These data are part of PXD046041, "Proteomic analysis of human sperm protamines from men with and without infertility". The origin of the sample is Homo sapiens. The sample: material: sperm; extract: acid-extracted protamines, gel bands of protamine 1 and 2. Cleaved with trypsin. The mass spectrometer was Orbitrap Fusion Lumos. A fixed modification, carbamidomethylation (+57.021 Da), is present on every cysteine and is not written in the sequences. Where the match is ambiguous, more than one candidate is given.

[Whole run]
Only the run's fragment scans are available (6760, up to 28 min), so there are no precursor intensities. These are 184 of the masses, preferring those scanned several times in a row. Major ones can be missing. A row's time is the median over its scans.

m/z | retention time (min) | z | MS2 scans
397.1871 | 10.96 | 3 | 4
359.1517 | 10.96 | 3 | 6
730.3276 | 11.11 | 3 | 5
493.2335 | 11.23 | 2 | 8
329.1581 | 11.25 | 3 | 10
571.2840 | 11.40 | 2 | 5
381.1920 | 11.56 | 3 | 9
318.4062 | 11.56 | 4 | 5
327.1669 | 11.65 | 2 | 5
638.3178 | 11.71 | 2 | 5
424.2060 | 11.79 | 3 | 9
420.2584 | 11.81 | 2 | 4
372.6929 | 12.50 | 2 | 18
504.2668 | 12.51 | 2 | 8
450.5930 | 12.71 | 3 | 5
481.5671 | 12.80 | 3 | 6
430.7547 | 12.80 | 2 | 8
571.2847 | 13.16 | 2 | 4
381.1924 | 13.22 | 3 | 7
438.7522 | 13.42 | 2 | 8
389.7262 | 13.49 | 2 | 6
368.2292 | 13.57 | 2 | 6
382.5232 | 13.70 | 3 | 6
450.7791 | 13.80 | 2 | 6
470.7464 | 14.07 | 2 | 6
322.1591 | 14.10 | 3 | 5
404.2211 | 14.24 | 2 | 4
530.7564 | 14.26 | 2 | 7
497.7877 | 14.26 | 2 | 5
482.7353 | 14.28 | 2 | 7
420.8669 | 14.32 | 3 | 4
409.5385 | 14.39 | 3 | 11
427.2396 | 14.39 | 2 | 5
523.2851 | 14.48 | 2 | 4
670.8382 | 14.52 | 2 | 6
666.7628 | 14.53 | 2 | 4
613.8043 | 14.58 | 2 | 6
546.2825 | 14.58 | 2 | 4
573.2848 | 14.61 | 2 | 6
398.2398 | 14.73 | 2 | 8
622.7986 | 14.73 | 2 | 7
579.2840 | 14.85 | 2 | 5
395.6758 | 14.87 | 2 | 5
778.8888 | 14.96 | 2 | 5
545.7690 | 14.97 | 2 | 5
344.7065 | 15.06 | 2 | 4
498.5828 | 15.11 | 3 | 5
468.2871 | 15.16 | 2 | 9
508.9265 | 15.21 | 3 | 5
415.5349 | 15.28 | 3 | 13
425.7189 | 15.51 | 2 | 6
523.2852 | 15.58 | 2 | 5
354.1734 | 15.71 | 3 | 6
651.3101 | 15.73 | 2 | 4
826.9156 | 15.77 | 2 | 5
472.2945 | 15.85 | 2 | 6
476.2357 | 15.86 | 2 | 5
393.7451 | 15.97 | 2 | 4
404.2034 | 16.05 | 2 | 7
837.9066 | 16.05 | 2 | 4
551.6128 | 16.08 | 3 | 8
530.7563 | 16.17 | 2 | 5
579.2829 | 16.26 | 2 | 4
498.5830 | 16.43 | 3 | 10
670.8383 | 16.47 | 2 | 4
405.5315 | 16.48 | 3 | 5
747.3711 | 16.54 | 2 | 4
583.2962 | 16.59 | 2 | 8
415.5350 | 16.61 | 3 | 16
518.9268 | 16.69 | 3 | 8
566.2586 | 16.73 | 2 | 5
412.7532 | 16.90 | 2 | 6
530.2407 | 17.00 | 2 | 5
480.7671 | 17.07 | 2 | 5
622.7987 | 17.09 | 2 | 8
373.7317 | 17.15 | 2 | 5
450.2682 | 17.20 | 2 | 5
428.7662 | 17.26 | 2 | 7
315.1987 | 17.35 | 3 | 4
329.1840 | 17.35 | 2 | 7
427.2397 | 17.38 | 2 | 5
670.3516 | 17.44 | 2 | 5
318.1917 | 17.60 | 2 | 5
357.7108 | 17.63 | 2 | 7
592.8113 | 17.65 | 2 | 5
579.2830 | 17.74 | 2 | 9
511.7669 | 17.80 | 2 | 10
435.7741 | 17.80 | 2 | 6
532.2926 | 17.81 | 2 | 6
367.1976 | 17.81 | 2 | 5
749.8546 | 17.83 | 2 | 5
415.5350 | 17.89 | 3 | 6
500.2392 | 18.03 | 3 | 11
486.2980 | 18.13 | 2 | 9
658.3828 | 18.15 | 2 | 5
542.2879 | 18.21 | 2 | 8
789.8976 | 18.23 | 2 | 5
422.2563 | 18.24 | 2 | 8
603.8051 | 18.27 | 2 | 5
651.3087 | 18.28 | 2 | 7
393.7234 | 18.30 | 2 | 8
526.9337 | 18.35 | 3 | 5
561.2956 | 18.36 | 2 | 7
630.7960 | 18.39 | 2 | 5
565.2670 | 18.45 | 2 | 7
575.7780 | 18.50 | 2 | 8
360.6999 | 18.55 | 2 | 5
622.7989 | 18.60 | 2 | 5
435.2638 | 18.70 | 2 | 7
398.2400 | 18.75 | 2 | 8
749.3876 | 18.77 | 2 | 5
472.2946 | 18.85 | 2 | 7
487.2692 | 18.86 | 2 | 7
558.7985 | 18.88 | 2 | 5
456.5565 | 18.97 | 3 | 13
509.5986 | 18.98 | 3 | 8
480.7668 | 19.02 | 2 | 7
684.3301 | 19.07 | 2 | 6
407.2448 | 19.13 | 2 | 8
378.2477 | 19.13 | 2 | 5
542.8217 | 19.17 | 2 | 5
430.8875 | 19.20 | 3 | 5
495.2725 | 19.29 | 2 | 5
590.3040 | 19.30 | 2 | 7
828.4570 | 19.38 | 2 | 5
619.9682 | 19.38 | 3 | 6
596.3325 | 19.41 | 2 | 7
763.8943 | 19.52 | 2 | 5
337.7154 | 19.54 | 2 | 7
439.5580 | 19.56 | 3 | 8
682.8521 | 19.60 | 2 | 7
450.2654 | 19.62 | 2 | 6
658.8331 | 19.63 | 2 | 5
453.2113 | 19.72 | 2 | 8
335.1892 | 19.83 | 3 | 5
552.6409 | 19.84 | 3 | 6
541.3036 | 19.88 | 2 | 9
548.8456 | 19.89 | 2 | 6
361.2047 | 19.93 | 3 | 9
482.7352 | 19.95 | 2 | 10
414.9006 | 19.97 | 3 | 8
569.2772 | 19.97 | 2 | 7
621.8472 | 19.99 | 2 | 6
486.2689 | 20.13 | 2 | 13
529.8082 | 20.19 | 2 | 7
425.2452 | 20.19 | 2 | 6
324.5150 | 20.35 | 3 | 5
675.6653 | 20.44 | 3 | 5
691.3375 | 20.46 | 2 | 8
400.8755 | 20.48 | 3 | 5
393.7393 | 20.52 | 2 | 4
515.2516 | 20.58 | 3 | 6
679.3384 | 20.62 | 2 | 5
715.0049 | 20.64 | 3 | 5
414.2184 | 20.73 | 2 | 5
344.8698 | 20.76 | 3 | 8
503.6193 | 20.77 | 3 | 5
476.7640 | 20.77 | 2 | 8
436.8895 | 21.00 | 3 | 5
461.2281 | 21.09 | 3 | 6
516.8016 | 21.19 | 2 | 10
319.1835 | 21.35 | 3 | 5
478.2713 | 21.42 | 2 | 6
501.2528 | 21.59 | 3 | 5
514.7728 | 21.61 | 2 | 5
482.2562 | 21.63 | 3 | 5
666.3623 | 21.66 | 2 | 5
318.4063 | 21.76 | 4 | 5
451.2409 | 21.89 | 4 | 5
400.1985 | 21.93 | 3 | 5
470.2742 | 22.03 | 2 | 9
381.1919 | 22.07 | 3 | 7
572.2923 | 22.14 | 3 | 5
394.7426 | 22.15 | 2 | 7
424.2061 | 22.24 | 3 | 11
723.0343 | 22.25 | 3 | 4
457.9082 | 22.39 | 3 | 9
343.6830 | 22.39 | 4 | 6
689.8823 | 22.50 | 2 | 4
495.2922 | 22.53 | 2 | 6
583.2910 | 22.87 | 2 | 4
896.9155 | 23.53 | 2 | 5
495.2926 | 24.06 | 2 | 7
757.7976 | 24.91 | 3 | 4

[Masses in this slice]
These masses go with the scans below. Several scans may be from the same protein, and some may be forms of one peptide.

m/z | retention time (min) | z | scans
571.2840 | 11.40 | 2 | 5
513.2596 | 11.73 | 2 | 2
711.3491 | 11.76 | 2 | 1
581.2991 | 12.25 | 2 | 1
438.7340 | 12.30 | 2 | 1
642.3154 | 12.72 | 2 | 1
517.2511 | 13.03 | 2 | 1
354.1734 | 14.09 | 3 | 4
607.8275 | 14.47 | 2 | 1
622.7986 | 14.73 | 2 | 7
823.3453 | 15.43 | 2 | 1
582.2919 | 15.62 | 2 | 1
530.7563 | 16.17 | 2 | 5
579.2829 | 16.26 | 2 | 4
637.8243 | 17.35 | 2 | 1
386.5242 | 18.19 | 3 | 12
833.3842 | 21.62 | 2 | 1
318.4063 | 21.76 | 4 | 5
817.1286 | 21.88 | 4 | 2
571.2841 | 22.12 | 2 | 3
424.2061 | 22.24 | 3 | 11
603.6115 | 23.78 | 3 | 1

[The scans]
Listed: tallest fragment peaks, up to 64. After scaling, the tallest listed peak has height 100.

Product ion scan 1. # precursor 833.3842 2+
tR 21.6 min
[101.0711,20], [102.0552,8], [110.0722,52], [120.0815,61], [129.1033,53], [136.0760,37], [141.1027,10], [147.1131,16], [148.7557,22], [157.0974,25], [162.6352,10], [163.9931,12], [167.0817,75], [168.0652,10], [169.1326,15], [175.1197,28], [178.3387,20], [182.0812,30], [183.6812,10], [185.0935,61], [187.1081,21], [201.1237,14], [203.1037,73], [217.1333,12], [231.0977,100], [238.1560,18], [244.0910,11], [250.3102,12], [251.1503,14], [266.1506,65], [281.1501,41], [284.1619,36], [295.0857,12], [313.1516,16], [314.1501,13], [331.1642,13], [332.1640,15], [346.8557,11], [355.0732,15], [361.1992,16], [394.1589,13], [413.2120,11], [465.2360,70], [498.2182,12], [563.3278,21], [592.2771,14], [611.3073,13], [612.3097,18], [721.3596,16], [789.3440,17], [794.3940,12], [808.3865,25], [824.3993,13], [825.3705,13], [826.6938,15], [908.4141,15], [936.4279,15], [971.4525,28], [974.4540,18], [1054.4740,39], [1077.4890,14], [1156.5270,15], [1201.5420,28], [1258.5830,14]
Call: TEYSDKTTQFPSVY (0.99)
Ions assigned: 101.0711 = imm. Q; 102.0552 = imm. E; 120.0815 = imm. F; 136.0760 = imm. Y; 182.0812 = y1; 203.1037 = a2; 231.0977 = b2; 266.1506 = internal PSV-H2O; 281.1501 = y2; 284.1619 = internal PSV; 313.1516 = internal SDK-H2O; 314.1501 = internal FPS-H2O; 331.1642 = internal SDK; 332.1640 = internal FPS; 394.1589 = b3; 465.2360 = y4; 592.2771 = b10-H2O^2; 612.3097 = y5; 825.3705 = b7; 908.4141 = b8-H2O; 1054.4740 = b9; 1201.5420 = b10

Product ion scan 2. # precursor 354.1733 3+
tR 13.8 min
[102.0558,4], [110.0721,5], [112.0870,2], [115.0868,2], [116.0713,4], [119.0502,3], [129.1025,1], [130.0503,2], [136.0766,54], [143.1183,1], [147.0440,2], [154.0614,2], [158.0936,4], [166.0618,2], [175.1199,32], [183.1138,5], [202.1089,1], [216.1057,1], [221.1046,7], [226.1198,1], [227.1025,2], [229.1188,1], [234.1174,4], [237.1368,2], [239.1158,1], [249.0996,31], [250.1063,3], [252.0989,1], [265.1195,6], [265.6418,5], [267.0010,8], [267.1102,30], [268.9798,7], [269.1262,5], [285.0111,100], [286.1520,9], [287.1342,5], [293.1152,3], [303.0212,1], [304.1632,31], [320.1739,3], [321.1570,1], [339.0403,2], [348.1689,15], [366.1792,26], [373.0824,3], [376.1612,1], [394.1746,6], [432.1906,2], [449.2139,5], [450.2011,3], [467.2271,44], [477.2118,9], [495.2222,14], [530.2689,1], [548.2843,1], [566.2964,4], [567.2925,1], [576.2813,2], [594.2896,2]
Call: EHVEVYER (0.99)
Ions assigned: 102.0558 = a1; 110.0721 = imm. H; 112.0870 = imm. R-NH3; 136.0766 = imm. Y; 158.0936 = y1-NH3; 175.1199 = y1; 229.1188 = internal VE; 234.1174 = y3^2; 237.1368 = internal HV; 239.1158 = a2; 249.0996 = b2-H2O; 265.1195 = internal YE-CO; 267.1102 = b2; 286.1520 = y2-H2O; 287.1342 = y2-NH3; 293.1152 = internal YE; 304.1632 = y2; 366.1792 = b3; 449.2139 = y3-H2O; 450.2011 = y3-NH3; 467.2271 = y3; 477.2118 = b4-H2O; 495.2222 = b4; 548.2843 = y4-H2O; 566.2964 = y4; 576.2813 = b5-H2O; 594.2896 = b5

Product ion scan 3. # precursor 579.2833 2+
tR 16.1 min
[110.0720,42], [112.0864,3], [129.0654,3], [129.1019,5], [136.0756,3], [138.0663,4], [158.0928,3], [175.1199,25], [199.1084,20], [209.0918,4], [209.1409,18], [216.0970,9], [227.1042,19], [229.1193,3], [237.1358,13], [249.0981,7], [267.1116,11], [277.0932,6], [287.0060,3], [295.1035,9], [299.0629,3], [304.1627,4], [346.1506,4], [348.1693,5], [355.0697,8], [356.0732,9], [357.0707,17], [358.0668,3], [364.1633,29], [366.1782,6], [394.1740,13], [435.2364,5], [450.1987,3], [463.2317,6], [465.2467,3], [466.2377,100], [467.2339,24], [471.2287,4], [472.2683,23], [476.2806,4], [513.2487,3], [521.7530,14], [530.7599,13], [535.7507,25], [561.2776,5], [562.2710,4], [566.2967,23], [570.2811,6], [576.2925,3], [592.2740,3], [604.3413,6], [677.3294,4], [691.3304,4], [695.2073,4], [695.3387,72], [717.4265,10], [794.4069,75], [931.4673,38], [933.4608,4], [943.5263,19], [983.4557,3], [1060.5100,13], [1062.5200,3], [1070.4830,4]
Relative to scan 2, this peptide measures about 97.05 Da heavier. The peaks in common include scan 2's y1, y2 and y4. Moved by the same mass: that scan's b2 to 364.1633 (b3 here), b3 to 463.2317 (b4 here), b4 to 592.2740 (b5 here).
Call: PEHVEVYER (0.99)
Ions assigned: 110.0720 = imm. H; 112.0864 = imm. R-NH3; 136.0756 = imm. Y; 158.0928 = y1-NH3; 175.1199 = y1; 199.1084 = a2; 209.0918 = b2-H2O; 209.1409 = internal HV-CO; 227.1042 = b2; 229.1193 = internal VE; 237.1358 = internal HV; 249.0981 = internal EH-H2O; 267.1116 = internal EH; 304.1627 = y2; 346.1506 = b3-H2O; 348.1693 = y5^2; 364.1633 = b3; 366.1782 = internal EHV; 435.2364 = a4; 450.1987 = y3-NH3; 463.2317 = b4; 465.2467 = internal HVEV; 466.2377 = y7^2; 521.7530 = y8-H2O^2; 530.7599 = y8^2; 566.2967 = y4; 570.2811 = prec-H2O^2; 592.2740 = b5; 677.3294 = y5-H2O; 695.3387 = y5; 794.4069 = y6; 931.4673 = y7; 983.4557 = b8; 1060.5100 = y8

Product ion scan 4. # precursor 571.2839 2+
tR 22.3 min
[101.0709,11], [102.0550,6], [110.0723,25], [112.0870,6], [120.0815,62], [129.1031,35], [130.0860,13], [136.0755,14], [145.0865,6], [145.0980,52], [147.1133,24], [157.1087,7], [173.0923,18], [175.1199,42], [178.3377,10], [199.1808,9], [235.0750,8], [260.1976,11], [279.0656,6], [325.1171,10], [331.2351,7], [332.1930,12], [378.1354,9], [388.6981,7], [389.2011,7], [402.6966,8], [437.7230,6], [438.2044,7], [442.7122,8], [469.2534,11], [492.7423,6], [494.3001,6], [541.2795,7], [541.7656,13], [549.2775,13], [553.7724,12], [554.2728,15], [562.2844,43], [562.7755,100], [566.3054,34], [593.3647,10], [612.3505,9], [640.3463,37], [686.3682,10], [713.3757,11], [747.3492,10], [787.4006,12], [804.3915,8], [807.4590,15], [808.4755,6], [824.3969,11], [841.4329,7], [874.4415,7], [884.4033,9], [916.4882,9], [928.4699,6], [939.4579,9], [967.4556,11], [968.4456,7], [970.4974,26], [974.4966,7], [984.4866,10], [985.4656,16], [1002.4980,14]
Call: RTHGQSHYR (0.90)
Ions assigned: 101.0709 = imm. Q; 110.0723 = imm. H; 112.0870 = imm. R-NH3; 136.0755 = imm. Y; 157.1087 = y1-H2O; 175.1199 = y1; 402.6966 = b7^2; 442.7122 = y7^2; 562.7755 = prec-NH3^2; 804.3915 = b7; 939.4579 = a8; 967.4556 = b8; 968.4456 = y8-NH3; 985.4656 = y8

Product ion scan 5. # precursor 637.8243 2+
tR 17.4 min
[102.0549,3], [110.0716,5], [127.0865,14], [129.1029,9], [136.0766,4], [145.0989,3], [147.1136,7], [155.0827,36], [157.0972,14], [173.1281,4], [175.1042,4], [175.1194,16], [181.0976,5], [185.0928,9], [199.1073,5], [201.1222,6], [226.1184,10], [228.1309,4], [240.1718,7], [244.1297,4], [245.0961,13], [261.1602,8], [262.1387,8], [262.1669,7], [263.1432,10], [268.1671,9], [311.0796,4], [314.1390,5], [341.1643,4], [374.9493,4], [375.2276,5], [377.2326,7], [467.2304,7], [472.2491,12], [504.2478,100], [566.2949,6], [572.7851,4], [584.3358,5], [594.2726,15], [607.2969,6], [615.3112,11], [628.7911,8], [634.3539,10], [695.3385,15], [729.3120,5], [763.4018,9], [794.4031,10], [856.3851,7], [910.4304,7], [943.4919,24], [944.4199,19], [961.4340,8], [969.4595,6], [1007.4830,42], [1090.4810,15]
Call: GPIPM(ox)EGLTTSR (0.99)
Ions assigned: 102.0549 = imm. E; 127.0865 = a2; 155.0827 = b2; 175.1194 = y1; 240.1718 = a3; 245.0961 = internal PM(ox); 268.1671 = b3; 472.2491 = y9-CH4SO^2; 504.2478 = y9^2; 634.3539 = y6; 763.4018 = y7; 910.4304 = y8; 943.4919 = y9-CH4SO; 1007.4830 = y9

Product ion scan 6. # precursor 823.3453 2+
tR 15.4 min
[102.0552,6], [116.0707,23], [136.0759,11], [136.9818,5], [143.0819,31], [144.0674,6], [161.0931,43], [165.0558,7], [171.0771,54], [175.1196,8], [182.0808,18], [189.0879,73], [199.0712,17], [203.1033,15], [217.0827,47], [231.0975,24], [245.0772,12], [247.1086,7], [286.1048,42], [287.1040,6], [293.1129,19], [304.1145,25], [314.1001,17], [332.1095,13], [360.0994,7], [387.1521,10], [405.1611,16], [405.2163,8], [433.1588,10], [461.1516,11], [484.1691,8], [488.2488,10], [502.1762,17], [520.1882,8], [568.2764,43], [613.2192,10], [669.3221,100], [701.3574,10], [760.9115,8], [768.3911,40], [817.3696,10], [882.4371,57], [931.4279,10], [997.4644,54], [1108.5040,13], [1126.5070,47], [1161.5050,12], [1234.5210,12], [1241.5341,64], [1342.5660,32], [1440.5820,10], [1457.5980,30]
Call: STDTDEDNVTRTEY (0.99)
Ions assigned: 102.0552 = imm. E; 136.0759 = imm. Y; 161.0931 = a2; 171.0771 = b2-H2O; 182.0808 = y1; 189.0879 = b2; 199.0712 = internal TD-H2O; 203.1033 = internal TE-CO; 217.0827 = internal TD; 231.0975 = internal TE; 245.0772 = internal DE; 286.1048 = b3-H2O; 293.1129 = y2-H2O; 304.1145 = b3; 314.1001 = internal DTD-H2O; 332.1095 = internal DTD; 387.1521 = b4-H2O; 405.1611 = b4; 433.1588 = internal TDTD; 461.1516 = internal DTDE; 488.2488 = internal TRTE; 502.1762 = b5-H2O; 520.1882 = b5; 568.2764 = y4; 669.3221 = y5; 768.3911 = y6; 882.4371 = y7; 997.4644 = y8; 1108.5040 = y9-H2O; 1126.5070 = y9; 1234.5210 = b11; 1241.5341 = y10; 1342.5660 = y11; 1440.5820 = y12-NH3; 1457.5980 = y12

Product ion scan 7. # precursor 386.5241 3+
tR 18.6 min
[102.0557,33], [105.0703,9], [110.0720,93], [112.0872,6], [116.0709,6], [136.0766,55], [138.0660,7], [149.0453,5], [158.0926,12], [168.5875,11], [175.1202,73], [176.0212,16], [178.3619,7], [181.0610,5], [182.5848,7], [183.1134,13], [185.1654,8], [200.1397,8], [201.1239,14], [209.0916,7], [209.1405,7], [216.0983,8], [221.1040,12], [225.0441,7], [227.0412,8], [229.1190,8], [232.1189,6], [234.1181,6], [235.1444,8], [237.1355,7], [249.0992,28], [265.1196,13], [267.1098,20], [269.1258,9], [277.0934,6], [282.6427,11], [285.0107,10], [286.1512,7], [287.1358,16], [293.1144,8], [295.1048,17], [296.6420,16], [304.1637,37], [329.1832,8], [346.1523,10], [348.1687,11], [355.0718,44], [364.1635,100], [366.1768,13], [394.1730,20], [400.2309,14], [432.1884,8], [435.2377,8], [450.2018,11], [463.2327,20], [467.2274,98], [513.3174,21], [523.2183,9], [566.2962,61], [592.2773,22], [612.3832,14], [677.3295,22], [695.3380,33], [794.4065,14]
Same neutral mass as scan 3, at another charge, but 3 min later. Shared peaks include scan 3's b4, b5, y1, y2, y4, y5, y5^2 and y6.
Call: PEHVEVYER (0.99)
Ions assigned: 102.0557 = imm. E; 110.0720 = imm. H; 112.0872 = imm. R-NH3; 136.0766 = imm. Y; 158.0926 = y1-NH3; 175.1202 = y1; 182.5848 = b3^2; 201.1239 = internal VE-CO; 209.0916 = b2-H2O; 209.1405 = internal HV-CO; 229.1190 = internal VE; 232.1189 = b4^2; 234.1181 = y3^2; 237.1355 = internal HV; 249.0992 = internal EH-H2O; 265.1196 = internal YE-CO; 267.1098 = internal EH; 286.1512 = y2-H2O; 287.1358 = y2-NH3; 293.1144 = internal YE; 296.6420 = b5^2; 304.1637 = y2; 346.1523 = b3-H2O; 348.1687 = y5^2; 364.1635 = b3; 366.1768 = internal EHV; 435.2377 = a4; 450.2018 = y3-NH3; 463.2327 = b4; 467.2274 = y3; 566.2962 = y4; 592.2773 = b5; 677.3295 = y5-H2O; 695.3380 = y5; 794.4065 = y6

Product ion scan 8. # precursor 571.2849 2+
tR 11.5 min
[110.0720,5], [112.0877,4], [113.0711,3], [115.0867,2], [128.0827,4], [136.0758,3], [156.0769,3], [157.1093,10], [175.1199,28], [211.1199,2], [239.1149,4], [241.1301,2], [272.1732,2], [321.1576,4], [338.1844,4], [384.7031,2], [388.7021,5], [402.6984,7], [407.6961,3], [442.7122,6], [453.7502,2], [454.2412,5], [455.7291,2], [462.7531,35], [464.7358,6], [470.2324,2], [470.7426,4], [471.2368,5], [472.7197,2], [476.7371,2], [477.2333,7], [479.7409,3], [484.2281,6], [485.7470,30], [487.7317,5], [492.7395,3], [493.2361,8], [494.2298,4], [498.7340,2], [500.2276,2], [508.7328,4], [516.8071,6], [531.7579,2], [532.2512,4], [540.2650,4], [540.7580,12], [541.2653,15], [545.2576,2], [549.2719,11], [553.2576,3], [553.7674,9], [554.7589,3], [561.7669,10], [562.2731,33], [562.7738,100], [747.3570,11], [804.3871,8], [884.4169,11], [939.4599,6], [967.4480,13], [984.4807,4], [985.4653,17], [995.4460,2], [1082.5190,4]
Same precursor as scan 4, but 11 min earlier. Shared peaks include that scan's b7, b7^2, b8, y1, y7^2 and y8.
Call: RTHGQSHYR (0.99)
Ions assigned: 110.0720 = imm. H; 112.0877 = imm. R-NH3; 136.0758 = imm. Y; 157.1093 = y1-H2O; 175.1199 = y1; 211.1199 = internal TH-CO; 239.1149 = internal TH; 241.1301 = b2-NH3; 321.1576 = y2-NH3; 338.1844 = y2; 402.6984 = b7^2; 442.7122 = y7^2; 484.2281 = b8^2; 493.2361 = y8^2; 562.2731 = y4; 562.7738 = prec-NH3^2; 747.3570 = y6; 804.3871 = b7; 884.4169 = y7; 939.4599 = a8; 967.4480 = b8; 985.4653 = y8

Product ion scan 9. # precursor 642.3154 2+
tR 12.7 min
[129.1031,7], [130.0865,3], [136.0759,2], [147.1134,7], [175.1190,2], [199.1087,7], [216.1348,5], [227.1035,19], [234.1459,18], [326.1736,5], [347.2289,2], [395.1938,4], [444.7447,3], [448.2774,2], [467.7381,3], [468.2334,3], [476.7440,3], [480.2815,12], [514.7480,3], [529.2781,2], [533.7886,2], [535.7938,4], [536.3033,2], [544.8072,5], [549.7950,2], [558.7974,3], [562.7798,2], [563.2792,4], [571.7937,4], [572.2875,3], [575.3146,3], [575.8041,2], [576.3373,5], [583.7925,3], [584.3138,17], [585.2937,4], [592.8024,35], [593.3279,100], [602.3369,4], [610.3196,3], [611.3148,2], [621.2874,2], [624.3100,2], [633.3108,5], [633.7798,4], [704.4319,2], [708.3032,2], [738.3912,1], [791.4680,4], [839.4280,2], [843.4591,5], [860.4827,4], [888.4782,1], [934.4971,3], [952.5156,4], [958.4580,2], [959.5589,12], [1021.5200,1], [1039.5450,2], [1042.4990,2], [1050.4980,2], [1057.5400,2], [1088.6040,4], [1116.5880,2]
Call: PEVS(ph)SKGATISK (0.98)
Ions assigned: 129.1031 = y1-H2O; 130.0865 = y1-NH3; 147.1134 = y1; 199.1087 = a2; 216.1348 = y2-H2O; 227.1035 = b2; 234.1459 = y2; 326.1736 = b3; 347.2289 = y3; 395.1938 = b4-H3PO4; 448.2774 = y4; 480.2815 = y10-H3PO4^2; 529.2781 = y10^2; 544.8072 = y11-H3PO4^2; 576.3373 = y6; 593.3279 = prec-H3PO4^2; 610.3196 = b6-H3PO4; 633.3108 = prec-H2O^2; 704.4319 = y7; 708.3032 = b6; 738.3912 = b8-H3PO4; 791.4680 = y8; 839.4280 = b9-H3PO4; 860.4827 = y9-H3PO4; 952.5156 = b10-H3PO4; 958.4580 = y9; 959.5589 = y10-H3PO4; 1039.5450 = b11-H3PO4; 1050.4980 = b10; 1057.5400 = y10; 1088.6040 = y11-H3PO4

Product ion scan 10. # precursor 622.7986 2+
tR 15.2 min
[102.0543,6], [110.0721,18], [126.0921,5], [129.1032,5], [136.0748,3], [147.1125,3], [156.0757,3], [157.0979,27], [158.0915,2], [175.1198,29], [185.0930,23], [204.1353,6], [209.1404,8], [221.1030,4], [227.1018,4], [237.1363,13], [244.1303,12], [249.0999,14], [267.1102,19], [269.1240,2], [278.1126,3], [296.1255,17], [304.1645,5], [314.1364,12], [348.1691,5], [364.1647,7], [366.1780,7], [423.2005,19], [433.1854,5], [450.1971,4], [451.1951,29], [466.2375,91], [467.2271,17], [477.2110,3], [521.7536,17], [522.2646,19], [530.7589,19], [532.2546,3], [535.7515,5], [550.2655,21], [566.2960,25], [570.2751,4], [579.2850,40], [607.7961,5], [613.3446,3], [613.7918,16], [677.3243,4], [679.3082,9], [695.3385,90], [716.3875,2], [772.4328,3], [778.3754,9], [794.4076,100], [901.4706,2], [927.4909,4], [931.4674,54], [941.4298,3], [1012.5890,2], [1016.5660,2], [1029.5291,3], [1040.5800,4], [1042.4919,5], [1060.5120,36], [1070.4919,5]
Against scan 3, this peptide measures about 87.03 Da heavier. Recurring here: scan 3's y4, y5, y5^2, y6, y7, y7^2, y8 and y8^2. Shifted by that mass: scan 3's b2 to 314.1364 (b3 here), b3 to 451.1951 (b4 here), b4 to 550.2655 (b5 here), b5 to 679.3082 (b6 here), b8 to 1070.4919 (b9 here).
Call: SPEHVEVYER (0.99)
Ions assigned: 102.0543 = imm. E; 110.0721 = imm. H; 136.0748 = imm. Y; 157.0979 = a2; 158.0915 = y1-NH3; 175.1198 = y1; 185.0930 = b2; 209.1404 = internal HV-CO; 227.1018 = internal PE; 237.1363 = internal HV; 249.0999 = internal EH-H2O; 267.1102 = internal EH; 296.1255 = b3-H2O; 304.1645 = y2; 314.1364 = b3; 348.1691 = y5^2; 364.1647 = internal PEH; 366.1780 = internal EHV; 423.2005 = a4; 433.1854 = b4-H2O; 450.1971 = y3-NH3; 451.1951 = b4; 466.2375 = y7^2; 467.2271 = y3; 521.7536 = y8-H2O^2; 530.7589 = y8^2; 532.2546 = b5-H2O; 550.2655 = b5; 566.2960 = y4; 570.2751 = y9-H2O^2; 579.2850 = y9^2; 613.7918 = prec-H2O^2; 677.3243 = y5-H2O; 679.3082 = b6; 695.3385 = y5; 778.3754 = b7; 794.4076 = y6; 931.4674 = y7; 1042.4919 = y8-H2O; 1060.5120 = y8; 1070.4919 = b9

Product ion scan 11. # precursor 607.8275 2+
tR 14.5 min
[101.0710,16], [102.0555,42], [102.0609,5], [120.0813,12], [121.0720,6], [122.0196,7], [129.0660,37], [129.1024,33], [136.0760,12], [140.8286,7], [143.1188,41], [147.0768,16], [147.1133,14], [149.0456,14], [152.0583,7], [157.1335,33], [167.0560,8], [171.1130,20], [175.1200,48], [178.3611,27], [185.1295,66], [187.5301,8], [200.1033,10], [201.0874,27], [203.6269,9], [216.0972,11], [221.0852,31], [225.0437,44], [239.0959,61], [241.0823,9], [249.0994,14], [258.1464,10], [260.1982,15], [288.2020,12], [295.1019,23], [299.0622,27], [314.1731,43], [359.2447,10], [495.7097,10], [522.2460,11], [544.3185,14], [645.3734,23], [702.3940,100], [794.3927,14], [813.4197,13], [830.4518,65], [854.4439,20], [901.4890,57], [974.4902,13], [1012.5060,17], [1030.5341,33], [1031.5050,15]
Call: LAEAQGTNAALR (0.99)
Ions assigned: 101.0710 = imm. Q; 102.0555 = imm. E; 157.1335 = a2; 175.1200 = y1; 185.1295 = b2; 200.1033 = internal AQ; 201.0874 = internal AE; 216.0972 = internal TN; 288.2020 = y2; 314.1731 = b3; 359.2447 = y3; 544.3185 = y5; 645.3734 = y6; 702.3940 = y7; 813.4197 = y8-NH3; 830.4518 = y8; 901.4890 = y9; 1030.5341 = y10

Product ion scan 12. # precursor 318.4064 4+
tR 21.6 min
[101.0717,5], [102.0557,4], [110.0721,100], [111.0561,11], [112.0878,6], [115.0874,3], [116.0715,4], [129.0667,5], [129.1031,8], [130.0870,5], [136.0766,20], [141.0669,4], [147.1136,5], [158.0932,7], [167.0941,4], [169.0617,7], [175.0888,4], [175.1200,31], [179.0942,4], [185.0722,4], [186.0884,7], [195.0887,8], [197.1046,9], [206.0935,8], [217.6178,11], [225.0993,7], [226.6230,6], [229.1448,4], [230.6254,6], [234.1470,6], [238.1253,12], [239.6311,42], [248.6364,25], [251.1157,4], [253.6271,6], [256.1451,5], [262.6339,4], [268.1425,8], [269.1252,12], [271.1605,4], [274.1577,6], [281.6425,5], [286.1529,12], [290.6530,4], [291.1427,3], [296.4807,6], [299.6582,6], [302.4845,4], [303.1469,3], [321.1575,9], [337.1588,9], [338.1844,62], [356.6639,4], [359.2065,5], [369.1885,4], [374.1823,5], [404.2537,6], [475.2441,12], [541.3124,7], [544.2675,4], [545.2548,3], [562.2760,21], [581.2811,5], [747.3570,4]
Compared with scan 8, this peptide measures about 129.04 Da heavier. Recurring here: that scan's y1, y2, y4 and y6.
Call: ERTHGQSHYR (0.99)
Ions assigned: 101.0717 = imm. Q; 102.0557 = a1; 110.0721 = imm. H; 112.0878 = imm. R-NH3; 136.0766 = imm. Y; 158.0932 = y1-NH3; 167.0941 = internal HG-CO; 175.1200 = y1; 186.0884 = internal GQ; 195.0887 = internal HG; 197.1046 = internal SH-CO; 225.0993 = internal SH; 238.1253 = y3^2; 253.6271 = b4-H2O^2; 262.6339 = b4^2; 268.1425 = b2-H2O; 269.1252 = b2-NH3; 281.6425 = y4^2; 286.1529 = b2; 291.1427 = b5^2; 321.1575 = y2-NH3; 337.1588 = y5-NH3^2; 338.1844 = y2; 359.2065 = a3; 369.1885 = b3-H2O; 374.1823 = y6^2; 475.2441 = y3; 544.2675 = y4-H2O; 545.2548 = y4-NH3; 562.2760 = y4; 581.2811 = b5; 747.3570 = y6

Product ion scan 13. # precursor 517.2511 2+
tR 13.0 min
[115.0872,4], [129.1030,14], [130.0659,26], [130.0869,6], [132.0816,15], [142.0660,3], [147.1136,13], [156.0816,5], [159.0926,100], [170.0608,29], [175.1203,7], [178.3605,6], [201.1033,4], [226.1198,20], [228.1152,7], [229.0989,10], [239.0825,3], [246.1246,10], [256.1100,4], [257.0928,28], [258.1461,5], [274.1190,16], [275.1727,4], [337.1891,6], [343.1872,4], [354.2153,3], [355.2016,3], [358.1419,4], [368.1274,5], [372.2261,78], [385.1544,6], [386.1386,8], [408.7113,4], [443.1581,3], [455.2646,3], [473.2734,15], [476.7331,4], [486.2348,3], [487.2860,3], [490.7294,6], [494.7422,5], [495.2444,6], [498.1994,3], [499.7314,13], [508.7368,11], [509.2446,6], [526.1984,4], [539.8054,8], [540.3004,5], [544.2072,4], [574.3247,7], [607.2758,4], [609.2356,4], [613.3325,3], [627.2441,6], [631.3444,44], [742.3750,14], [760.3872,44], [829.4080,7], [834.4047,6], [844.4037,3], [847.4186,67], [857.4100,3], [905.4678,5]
Call: WSEGTTPQK (0.99)
Ions assigned: 129.1030 = y1-H2O; 130.0869 = y1-NH3; 147.1136 = y1; 159.0926 = imm. W; 226.1198 = internal PQ; 246.1246 = a2; 256.1100 = b2-H2O; 258.1461 = y2-NH3; 274.1190 = b2; 275.1727 = y2; 354.2153 = y3-H2O; 355.2016 = y3-NH3; 372.2261 = y3; 385.1544 = b3-H2O; 455.2646 = y4-H2O; 473.2734 = y4; 508.7368 = prec-NH3^2; 574.3247 = y5; 613.3325 = y6-H2O; 631.3444 = y6; 742.3750 = y7-H2O; 760.3872 = y7; 829.4080 = y8-H2O; 847.4186 = y8

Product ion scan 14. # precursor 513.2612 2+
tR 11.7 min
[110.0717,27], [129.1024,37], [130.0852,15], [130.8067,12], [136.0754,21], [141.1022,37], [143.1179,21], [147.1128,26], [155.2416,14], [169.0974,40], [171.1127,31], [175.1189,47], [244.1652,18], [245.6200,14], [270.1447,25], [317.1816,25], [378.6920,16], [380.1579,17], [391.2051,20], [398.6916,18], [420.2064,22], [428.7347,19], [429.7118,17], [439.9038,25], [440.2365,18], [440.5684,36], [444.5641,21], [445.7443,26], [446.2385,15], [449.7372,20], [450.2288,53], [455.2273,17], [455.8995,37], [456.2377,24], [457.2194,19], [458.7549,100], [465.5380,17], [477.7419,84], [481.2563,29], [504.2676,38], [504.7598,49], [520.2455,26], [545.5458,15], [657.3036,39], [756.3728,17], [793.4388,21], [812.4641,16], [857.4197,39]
Call: APTVHEM(ox)PK (0.90)
Ions assigned: 110.0717 = imm. H; 129.1024 = y1-H2O; 130.0852 = y1-NH3; 141.1022 = a2; 147.1128 = y1; 169.0974 = b2; 244.1652 = y2; 270.1447 = b3; 378.6920 = y6^2; 391.2051 = y3; 420.2064 = y7-H2O^2; 445.7443 = y8-CH4SO^2; 477.7419 = y8^2; 481.2563 = prec-CH4SO^2; 520.2455 = y4; 657.3036 = y5; 756.3728 = y6; 857.4197 = y7

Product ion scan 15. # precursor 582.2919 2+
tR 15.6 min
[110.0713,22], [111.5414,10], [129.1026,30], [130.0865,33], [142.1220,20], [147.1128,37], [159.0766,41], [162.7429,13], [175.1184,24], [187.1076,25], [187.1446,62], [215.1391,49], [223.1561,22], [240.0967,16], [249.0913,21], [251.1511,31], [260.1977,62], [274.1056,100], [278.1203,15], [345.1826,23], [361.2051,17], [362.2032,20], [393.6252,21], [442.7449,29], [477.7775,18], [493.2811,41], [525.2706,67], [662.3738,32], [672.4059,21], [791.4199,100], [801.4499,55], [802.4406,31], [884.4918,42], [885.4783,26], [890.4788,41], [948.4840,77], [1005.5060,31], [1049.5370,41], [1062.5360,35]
Call: TGDVEDSTVLK (0.99)
Ions assigned: 129.1026 = y1-H2O; 130.0865 = y1-NH3; 147.1128 = y1; 159.0766 = b2; 260.1977 = y2; 274.1056 = b3; 662.3738 = y6; 791.4199 = y7; 890.4788 = y8; 1005.5060 = y9; 1062.5360 = y10
Likely interfering peptide: ITM(ox)ENQGILK, 2+, precursor 581.81. Ions: 215.1391 = b2; 672.4059 = y6; 801.4499 = y7; 948.4840 = y8; 1049.5370 = y9

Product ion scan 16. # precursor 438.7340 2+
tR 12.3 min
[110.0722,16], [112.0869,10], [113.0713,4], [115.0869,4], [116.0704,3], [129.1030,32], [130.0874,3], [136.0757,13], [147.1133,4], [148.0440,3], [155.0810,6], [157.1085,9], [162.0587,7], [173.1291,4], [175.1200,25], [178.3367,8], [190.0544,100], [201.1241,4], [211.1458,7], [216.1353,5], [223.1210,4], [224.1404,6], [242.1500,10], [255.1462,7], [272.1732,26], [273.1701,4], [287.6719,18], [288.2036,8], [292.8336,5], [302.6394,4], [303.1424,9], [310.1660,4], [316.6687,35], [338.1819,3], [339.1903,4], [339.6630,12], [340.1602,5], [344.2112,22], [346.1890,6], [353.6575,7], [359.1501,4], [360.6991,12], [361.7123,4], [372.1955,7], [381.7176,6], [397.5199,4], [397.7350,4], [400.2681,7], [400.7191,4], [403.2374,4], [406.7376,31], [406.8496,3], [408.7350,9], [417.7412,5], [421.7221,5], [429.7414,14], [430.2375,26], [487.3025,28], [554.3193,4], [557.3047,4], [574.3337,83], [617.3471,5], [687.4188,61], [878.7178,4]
Call: (ac)-M(ox)ISSKPR (0.99)
Ions assigned: 112.0869 = imm. R-NH3; 157.1085 = y1-H2O; 162.0587 = a1; 173.1291 = internal IS-CO; 175.1200 = y1; 190.0544 = b1; 201.1241 = internal IS; 216.1353 = internal SK; 255.1462 = y2-NH3; 272.1732 = y2; 287.6719 = y5^2; 303.1424 = b2; 344.2112 = y6^2; 400.2681 = y3; 406.7376 = prec-CH4SO^2; 487.3025 = y4; 557.3047 = y5-NH3; 574.3337 = y5; 687.4188 = y6

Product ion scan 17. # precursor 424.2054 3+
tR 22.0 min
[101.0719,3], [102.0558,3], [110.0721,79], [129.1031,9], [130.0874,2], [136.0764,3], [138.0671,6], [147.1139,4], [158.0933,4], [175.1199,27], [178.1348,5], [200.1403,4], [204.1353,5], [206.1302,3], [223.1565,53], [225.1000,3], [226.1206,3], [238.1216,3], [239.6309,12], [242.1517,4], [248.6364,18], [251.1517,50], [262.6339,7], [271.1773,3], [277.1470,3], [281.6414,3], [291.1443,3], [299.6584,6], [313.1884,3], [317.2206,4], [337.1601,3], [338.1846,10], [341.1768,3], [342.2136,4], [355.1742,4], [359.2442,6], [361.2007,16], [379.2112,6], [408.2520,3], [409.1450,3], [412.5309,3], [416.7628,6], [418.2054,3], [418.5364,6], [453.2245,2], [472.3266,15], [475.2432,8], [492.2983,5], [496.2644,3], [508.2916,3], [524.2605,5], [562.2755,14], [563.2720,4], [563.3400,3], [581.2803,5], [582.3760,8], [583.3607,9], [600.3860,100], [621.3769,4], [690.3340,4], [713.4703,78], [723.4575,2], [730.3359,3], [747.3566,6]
Same neutral mass as scan 12, in a different charge state and at about the same time. Recurring here: scan 12's b5, b5^2, y1, y2, y3, y4, y4^2 and y6.
Call: ERTHGQSHYR (0.99)
Ions assigned: 101.0719 = imm. Q; 102.0558 = a1; 110.0721 = imm. H; 136.0764 = imm. Y; 158.0933 = y1-NH3; 175.1199 = y1; 262.6339 = b4^2; 281.6414 = y4^2; 291.1443 = b5^2; 337.1601 = y5-NH3^2; 338.1846 = y2; 355.1742 = b6^2; 418.2054 = prec-H2O^3; 418.5364 = prec-NH3^3; 475.2432 = y3; 496.2644 = a4; 524.2605 = b4; 562.2755 = y4; 563.2720 = b5-H2O; 581.2803 = b5; 690.3340 = y5; 730.3359 = y6-NH3; 747.3566 = y6

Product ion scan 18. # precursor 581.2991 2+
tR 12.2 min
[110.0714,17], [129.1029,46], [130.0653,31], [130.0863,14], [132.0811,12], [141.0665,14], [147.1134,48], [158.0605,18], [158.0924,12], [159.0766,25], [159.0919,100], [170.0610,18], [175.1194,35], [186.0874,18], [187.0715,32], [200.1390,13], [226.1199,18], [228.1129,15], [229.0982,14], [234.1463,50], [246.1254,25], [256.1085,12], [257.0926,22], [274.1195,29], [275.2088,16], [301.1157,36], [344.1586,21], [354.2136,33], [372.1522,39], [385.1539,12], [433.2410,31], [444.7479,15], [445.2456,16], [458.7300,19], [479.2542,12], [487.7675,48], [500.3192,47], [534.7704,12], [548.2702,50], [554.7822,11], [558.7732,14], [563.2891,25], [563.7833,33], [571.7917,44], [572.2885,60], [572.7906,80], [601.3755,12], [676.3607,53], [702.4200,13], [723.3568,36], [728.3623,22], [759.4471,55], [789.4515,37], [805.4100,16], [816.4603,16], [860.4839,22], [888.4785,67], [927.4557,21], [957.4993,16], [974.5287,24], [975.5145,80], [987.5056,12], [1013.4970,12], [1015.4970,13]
Compared with scan 13, the neutral mass is about 128.10 Da heavier. Recurring here: that scan's b2 and y1. Shifted by that mass: that scan's y3 to 500.3192 (y4 here), y4 to 601.3755 (y5 here), y5 to 702.4200 (y6 here), y6 to 759.4471 (y7 here), y7 to 888.4785 (y8 here).
Call: WSEGTTPQKK (0.99)
Ions assigned: 129.1029 = y1-H2O; 130.0863 = y1-NH3; 147.1134 = y1; 159.0919 = imm. W; 246.1254 = a2; 256.1085 = b2-H2O; 274.1195 = b2; 275.2088 = y2; 354.2136 = internal PQK; 385.1539 = b3-H2O; 444.7479 = y8^2; 445.2456 = y8^2 M+1; 479.2542 = y9-H2O^2; 500.3192 = y4; 572.2885 = prec-H2O^2; 572.7906 = prec-NH3^2; 601.3755 = y5; 702.4200 = y6; 759.4471 = y7; 888.4785 = y8; 957.4993 = y9-H2O; 975.5145 = y9; 1015.4970 = b9

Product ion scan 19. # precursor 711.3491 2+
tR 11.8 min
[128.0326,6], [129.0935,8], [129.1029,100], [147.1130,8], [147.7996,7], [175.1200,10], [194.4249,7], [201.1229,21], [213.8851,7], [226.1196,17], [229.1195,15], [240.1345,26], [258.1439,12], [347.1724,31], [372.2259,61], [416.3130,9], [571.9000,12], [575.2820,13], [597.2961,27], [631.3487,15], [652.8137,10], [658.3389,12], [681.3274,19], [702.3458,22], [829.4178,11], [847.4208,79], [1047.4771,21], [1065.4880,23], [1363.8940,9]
Relative to scan 13, the neutral mass is about 388.20 Da heavier. The peaks in common include that scan's y1, y3, y6 and y8.
Call: VEKW(diox)SEGTTPQK (0.90)
Ions assigned: 129.1029 = y1-H2O; 147.1130 = y1; 201.1229 = a2; 226.1196 = internal PQ; 229.1195 = b2; 258.1439 = y2-NH3; 347.1724 = internal KW(diox); 372.2259 = y3; 575.2820 = b4; 597.2961 = y10^2; 631.3487 = y6; 652.8137 = y11-H2O^2; 702.3458 = prec-H2O^2; 847.4208 = y8; 1047.4771 = y9-H2O; 1065.4880 = y9

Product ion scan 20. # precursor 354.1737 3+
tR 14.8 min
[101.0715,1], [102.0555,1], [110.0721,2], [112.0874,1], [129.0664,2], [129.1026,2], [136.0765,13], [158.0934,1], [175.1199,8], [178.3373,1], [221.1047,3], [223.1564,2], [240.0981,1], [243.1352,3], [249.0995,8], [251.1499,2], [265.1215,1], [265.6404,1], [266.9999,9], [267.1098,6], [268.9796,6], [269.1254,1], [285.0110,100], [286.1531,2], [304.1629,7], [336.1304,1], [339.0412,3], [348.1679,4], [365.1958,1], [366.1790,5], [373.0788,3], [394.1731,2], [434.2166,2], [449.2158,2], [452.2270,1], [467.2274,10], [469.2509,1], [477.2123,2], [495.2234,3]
The same precursor as scan 2. The peaks in common include scan 2's b2, b3, b4, y1, y2 and y3.
Call: EHVEVYER (0.99)
Ions assigned: 102.0555 = a1; 110.0721 = imm. H; 112.0874 = imm. R-NH3; 136.0765 = imm. Y; 158.0934 = y1-NH3; 175.1199 = y1; 249.0995 = b2-H2O; 267.1098 = b2; 286.1531 = y2-H2O; 304.1629 = y2; 366.1790 = b3; 449.2158 = y3-H2O; 467.2274 = y3; 477.2123 = b4-H2O; 495.2234 = b4

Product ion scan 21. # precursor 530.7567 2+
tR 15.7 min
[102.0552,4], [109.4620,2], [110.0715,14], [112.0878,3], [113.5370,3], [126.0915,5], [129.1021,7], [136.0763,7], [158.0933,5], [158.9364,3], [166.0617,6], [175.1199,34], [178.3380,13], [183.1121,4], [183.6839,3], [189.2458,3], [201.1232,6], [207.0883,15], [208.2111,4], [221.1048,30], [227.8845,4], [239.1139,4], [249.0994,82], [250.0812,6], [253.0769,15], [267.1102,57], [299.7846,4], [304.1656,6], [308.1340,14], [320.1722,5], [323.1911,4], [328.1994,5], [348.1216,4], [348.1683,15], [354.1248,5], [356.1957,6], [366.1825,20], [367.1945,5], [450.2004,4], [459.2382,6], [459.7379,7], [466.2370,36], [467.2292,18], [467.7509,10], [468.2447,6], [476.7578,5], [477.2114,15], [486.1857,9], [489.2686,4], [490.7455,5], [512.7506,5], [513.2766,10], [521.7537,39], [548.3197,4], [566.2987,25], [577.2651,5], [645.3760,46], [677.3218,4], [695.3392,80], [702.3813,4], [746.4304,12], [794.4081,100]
Same neutral mass as scan 20, in a different charge state. The peaks in common include that scan's b2, b3, y1, y2 and y3.
Call: EHVEVYER (0.99)
Ions assigned: 102.0552 = a1; 110.0715 = imm. H; 112.0878 = imm. R-NH3; 136.0763 = imm. Y; 158.0933 = y1-NH3; 175.1199 = y1; 239.1139 = a2; 249.0994 = b2-H2O; 267.1102 = b2; 304.1656 = y2; 348.1683 = y5^2; 366.1825 = b3; 450.2004 = y3-NH3; 466.2370 = y7^2; 467.2292 = y3; 477.2114 = b4-H2O; 521.7537 = prec-H2O^2; 566.2987 = y4; 677.3218 = y5-H2O; 695.3392 = y5; 794.4081 = y6

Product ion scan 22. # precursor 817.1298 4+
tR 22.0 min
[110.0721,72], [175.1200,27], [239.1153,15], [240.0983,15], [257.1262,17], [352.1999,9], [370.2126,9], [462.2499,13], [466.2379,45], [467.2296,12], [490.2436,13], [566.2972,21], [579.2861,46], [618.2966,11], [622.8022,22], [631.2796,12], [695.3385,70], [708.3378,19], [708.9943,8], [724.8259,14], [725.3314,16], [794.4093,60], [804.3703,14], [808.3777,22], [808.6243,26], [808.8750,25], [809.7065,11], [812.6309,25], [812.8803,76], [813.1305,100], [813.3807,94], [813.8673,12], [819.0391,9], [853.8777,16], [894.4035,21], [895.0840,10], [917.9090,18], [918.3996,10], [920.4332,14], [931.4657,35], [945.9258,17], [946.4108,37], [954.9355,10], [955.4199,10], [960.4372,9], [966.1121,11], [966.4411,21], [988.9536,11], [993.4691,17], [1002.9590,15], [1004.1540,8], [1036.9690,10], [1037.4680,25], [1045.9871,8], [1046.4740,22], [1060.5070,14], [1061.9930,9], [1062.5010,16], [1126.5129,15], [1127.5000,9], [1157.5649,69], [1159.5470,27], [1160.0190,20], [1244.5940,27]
Relative to scan 10, the neutral mass is about 2020.91 Da heavier. Recurring here: that scan's y3, y4, y5, y6, y7, y7^2, y8 and y9^2.
Call: QQLHGQEQGHHGQEEQGLSPEHVEVYER (0.99)
Ions assigned: 110.0721 = imm. H; 175.1200 = y1; 239.1153 = b2-H2O; 240.0983 = b2-NH3; 257.1262 = b2; 352.1999 = b3-H2O; 370.2126 = b3; 466.2379 = y7^2; 467.2296 = y3; 490.2436 = b4-NH3; 566.2972 = y4; 579.2861 = y9^2; 622.8022 = y10^2; 695.3385 = y5; 708.3378 = y18^3; 724.8259 = b13-NH3^2; 725.3314 = b13-NH3^2 M+1; 794.4093 = y6; 804.3703 = b7-NH3; 812.6309 = prec-H2O^4; 812.8803 = prec-NH3^4; 813.1305 = prec-NH3^4 M+1; 813.3807 = prec-NH3^4 M+2; 853.8777 = b15-NH3^2; 917.9090 = b16-NH3^2; 920.4332 = y24^3; 931.4657 = y7; 945.9258 = b17-H2O^2; 946.4108 = b17-NH3^2; 954.9355 = b17^2; 966.1121 = y25^3; 966.4411 = y25^3 M+1; 993.4691 = y17^2; 1002.9590 = b18-NH3^2; 1045.9871 = b19-H2O^2; 1060.5070 = y8; 1061.9930 = y18^2; 1062.5010 = y18^2 M+1; 1126.5129 = b10-NH3; 1157.5649 = y9; 1244.5940 = y10

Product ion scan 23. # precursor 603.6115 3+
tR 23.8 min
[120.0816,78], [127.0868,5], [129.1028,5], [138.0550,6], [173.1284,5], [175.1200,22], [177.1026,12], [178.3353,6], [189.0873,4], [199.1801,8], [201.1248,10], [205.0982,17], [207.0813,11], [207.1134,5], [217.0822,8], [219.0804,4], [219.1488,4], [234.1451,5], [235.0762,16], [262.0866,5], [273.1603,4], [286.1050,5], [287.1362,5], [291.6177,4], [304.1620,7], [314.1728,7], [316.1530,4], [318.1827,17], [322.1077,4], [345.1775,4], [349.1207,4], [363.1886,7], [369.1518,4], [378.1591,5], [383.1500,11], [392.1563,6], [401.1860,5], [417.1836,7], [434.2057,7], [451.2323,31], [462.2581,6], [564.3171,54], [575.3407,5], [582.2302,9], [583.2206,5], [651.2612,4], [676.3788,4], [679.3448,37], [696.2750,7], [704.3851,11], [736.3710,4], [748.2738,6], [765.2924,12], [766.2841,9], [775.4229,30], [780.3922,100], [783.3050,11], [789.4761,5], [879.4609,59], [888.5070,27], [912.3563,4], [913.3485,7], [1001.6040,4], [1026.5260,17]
Call: AM(diox)SIM(ox)NSFVTDIFER (0.85)
Ions assigned: 120.0816 = imm. F; 173.1284 = internal SI-CO; 175.1200 = y1; 189.0873 = internal TD-CO; 201.1248 = internal SI; 207.0813 = a2; 217.0822 = internal TD; 235.0762 = b2; 262.0866 = internal M(ox)N; 287.1362 = y2-NH3; 304.1620 = y2; 316.1530 = internal VTD; 322.1077 = b3; 349.1207 = internal M(ox)NS; 417.1836 = b4-H2O; 434.2057 = y3-NH3; 451.2323 = y3; 564.3171 = y4; 582.2302 = b5; 679.3448 = y5; 696.2750 = b6; 765.2924 = b7-H2O; 766.2841 = b7-NH3; 780.3922 = y6; 783.3050 = b7; 879.4609 = y7; 912.3563 = b8-H2O; 913.3485 = b8-NH3; 1026.5260 = y8

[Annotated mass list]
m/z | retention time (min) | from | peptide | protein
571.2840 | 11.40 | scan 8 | RTHGQSHYR | PRM2
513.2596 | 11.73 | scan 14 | APTVHEM(ox)PK | PIERCE1
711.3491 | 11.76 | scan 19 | VEKW(diox)SEGTTPQK | CABYR
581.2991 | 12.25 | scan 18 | WSEGTTPQKK | CABYR
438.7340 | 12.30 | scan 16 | (ac)-M(ox)ISSKPR | CABYR
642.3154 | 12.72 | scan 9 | PEVS(ph)SKGATISK | H2BC1
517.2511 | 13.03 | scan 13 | WSEGTTPQK | CABYR
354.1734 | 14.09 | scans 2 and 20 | EHVEVYER | PRM2
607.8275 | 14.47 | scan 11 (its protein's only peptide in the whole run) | LAEAQGTNAALR | H2BW2 (rests on one peptide)
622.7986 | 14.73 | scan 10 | SPEHVEVYER | PRM2
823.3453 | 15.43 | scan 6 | STDTDEDNVTRTEY | CABYR
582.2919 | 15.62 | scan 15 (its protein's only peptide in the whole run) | TGDVEDSTVLK | FAF1 (rests on one peptide)
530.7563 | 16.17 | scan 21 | EHVEVYER | PRM2
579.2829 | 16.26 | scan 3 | PEHVEVYER | PRM2
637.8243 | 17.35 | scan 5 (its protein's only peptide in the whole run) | GPIPM(ox)EGLTTSR | SAXO1 (rests on one peptide)
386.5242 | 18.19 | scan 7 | PEHVEVYER | PRM2
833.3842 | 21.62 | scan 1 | TEYSDKTTQFPSVY | CABYR
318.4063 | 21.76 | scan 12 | ERTHGQSHYR | PRM2
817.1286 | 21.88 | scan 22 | QQLHGQEQGHHGQEEQGLSPEHVEVYER | PRM2
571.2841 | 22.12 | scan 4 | RTHGQSHYR | PRM2
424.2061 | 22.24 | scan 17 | ERTHGQSHYR | PRM2
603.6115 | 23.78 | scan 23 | AM(diox)SIM(ox)NSFVTDIFER | H2BC1

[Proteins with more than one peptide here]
- Scans 1, 6, 13, 16, 18 and 19: 6 peptides of Calcium-binding tyrosine phosphorylation-regulated protein (CABYR, O75952). These scans cover residues 1-7, 67-79 and 102-126 of its 493 residues.
- Scans 2, 3, 4, 7, 8, 10, 12, 17, 20, 21 and 22: 6 peptides of Protamine-2 (PRM2, P04554). These scans cover residues 19-54 of its 102 residues.
- Scans 9 and 23: 2 peptides of Histone H2B type 1-A (H2BC1, Q96A08). These scans cover residues 2-13 and 60-74 of its 127 residues.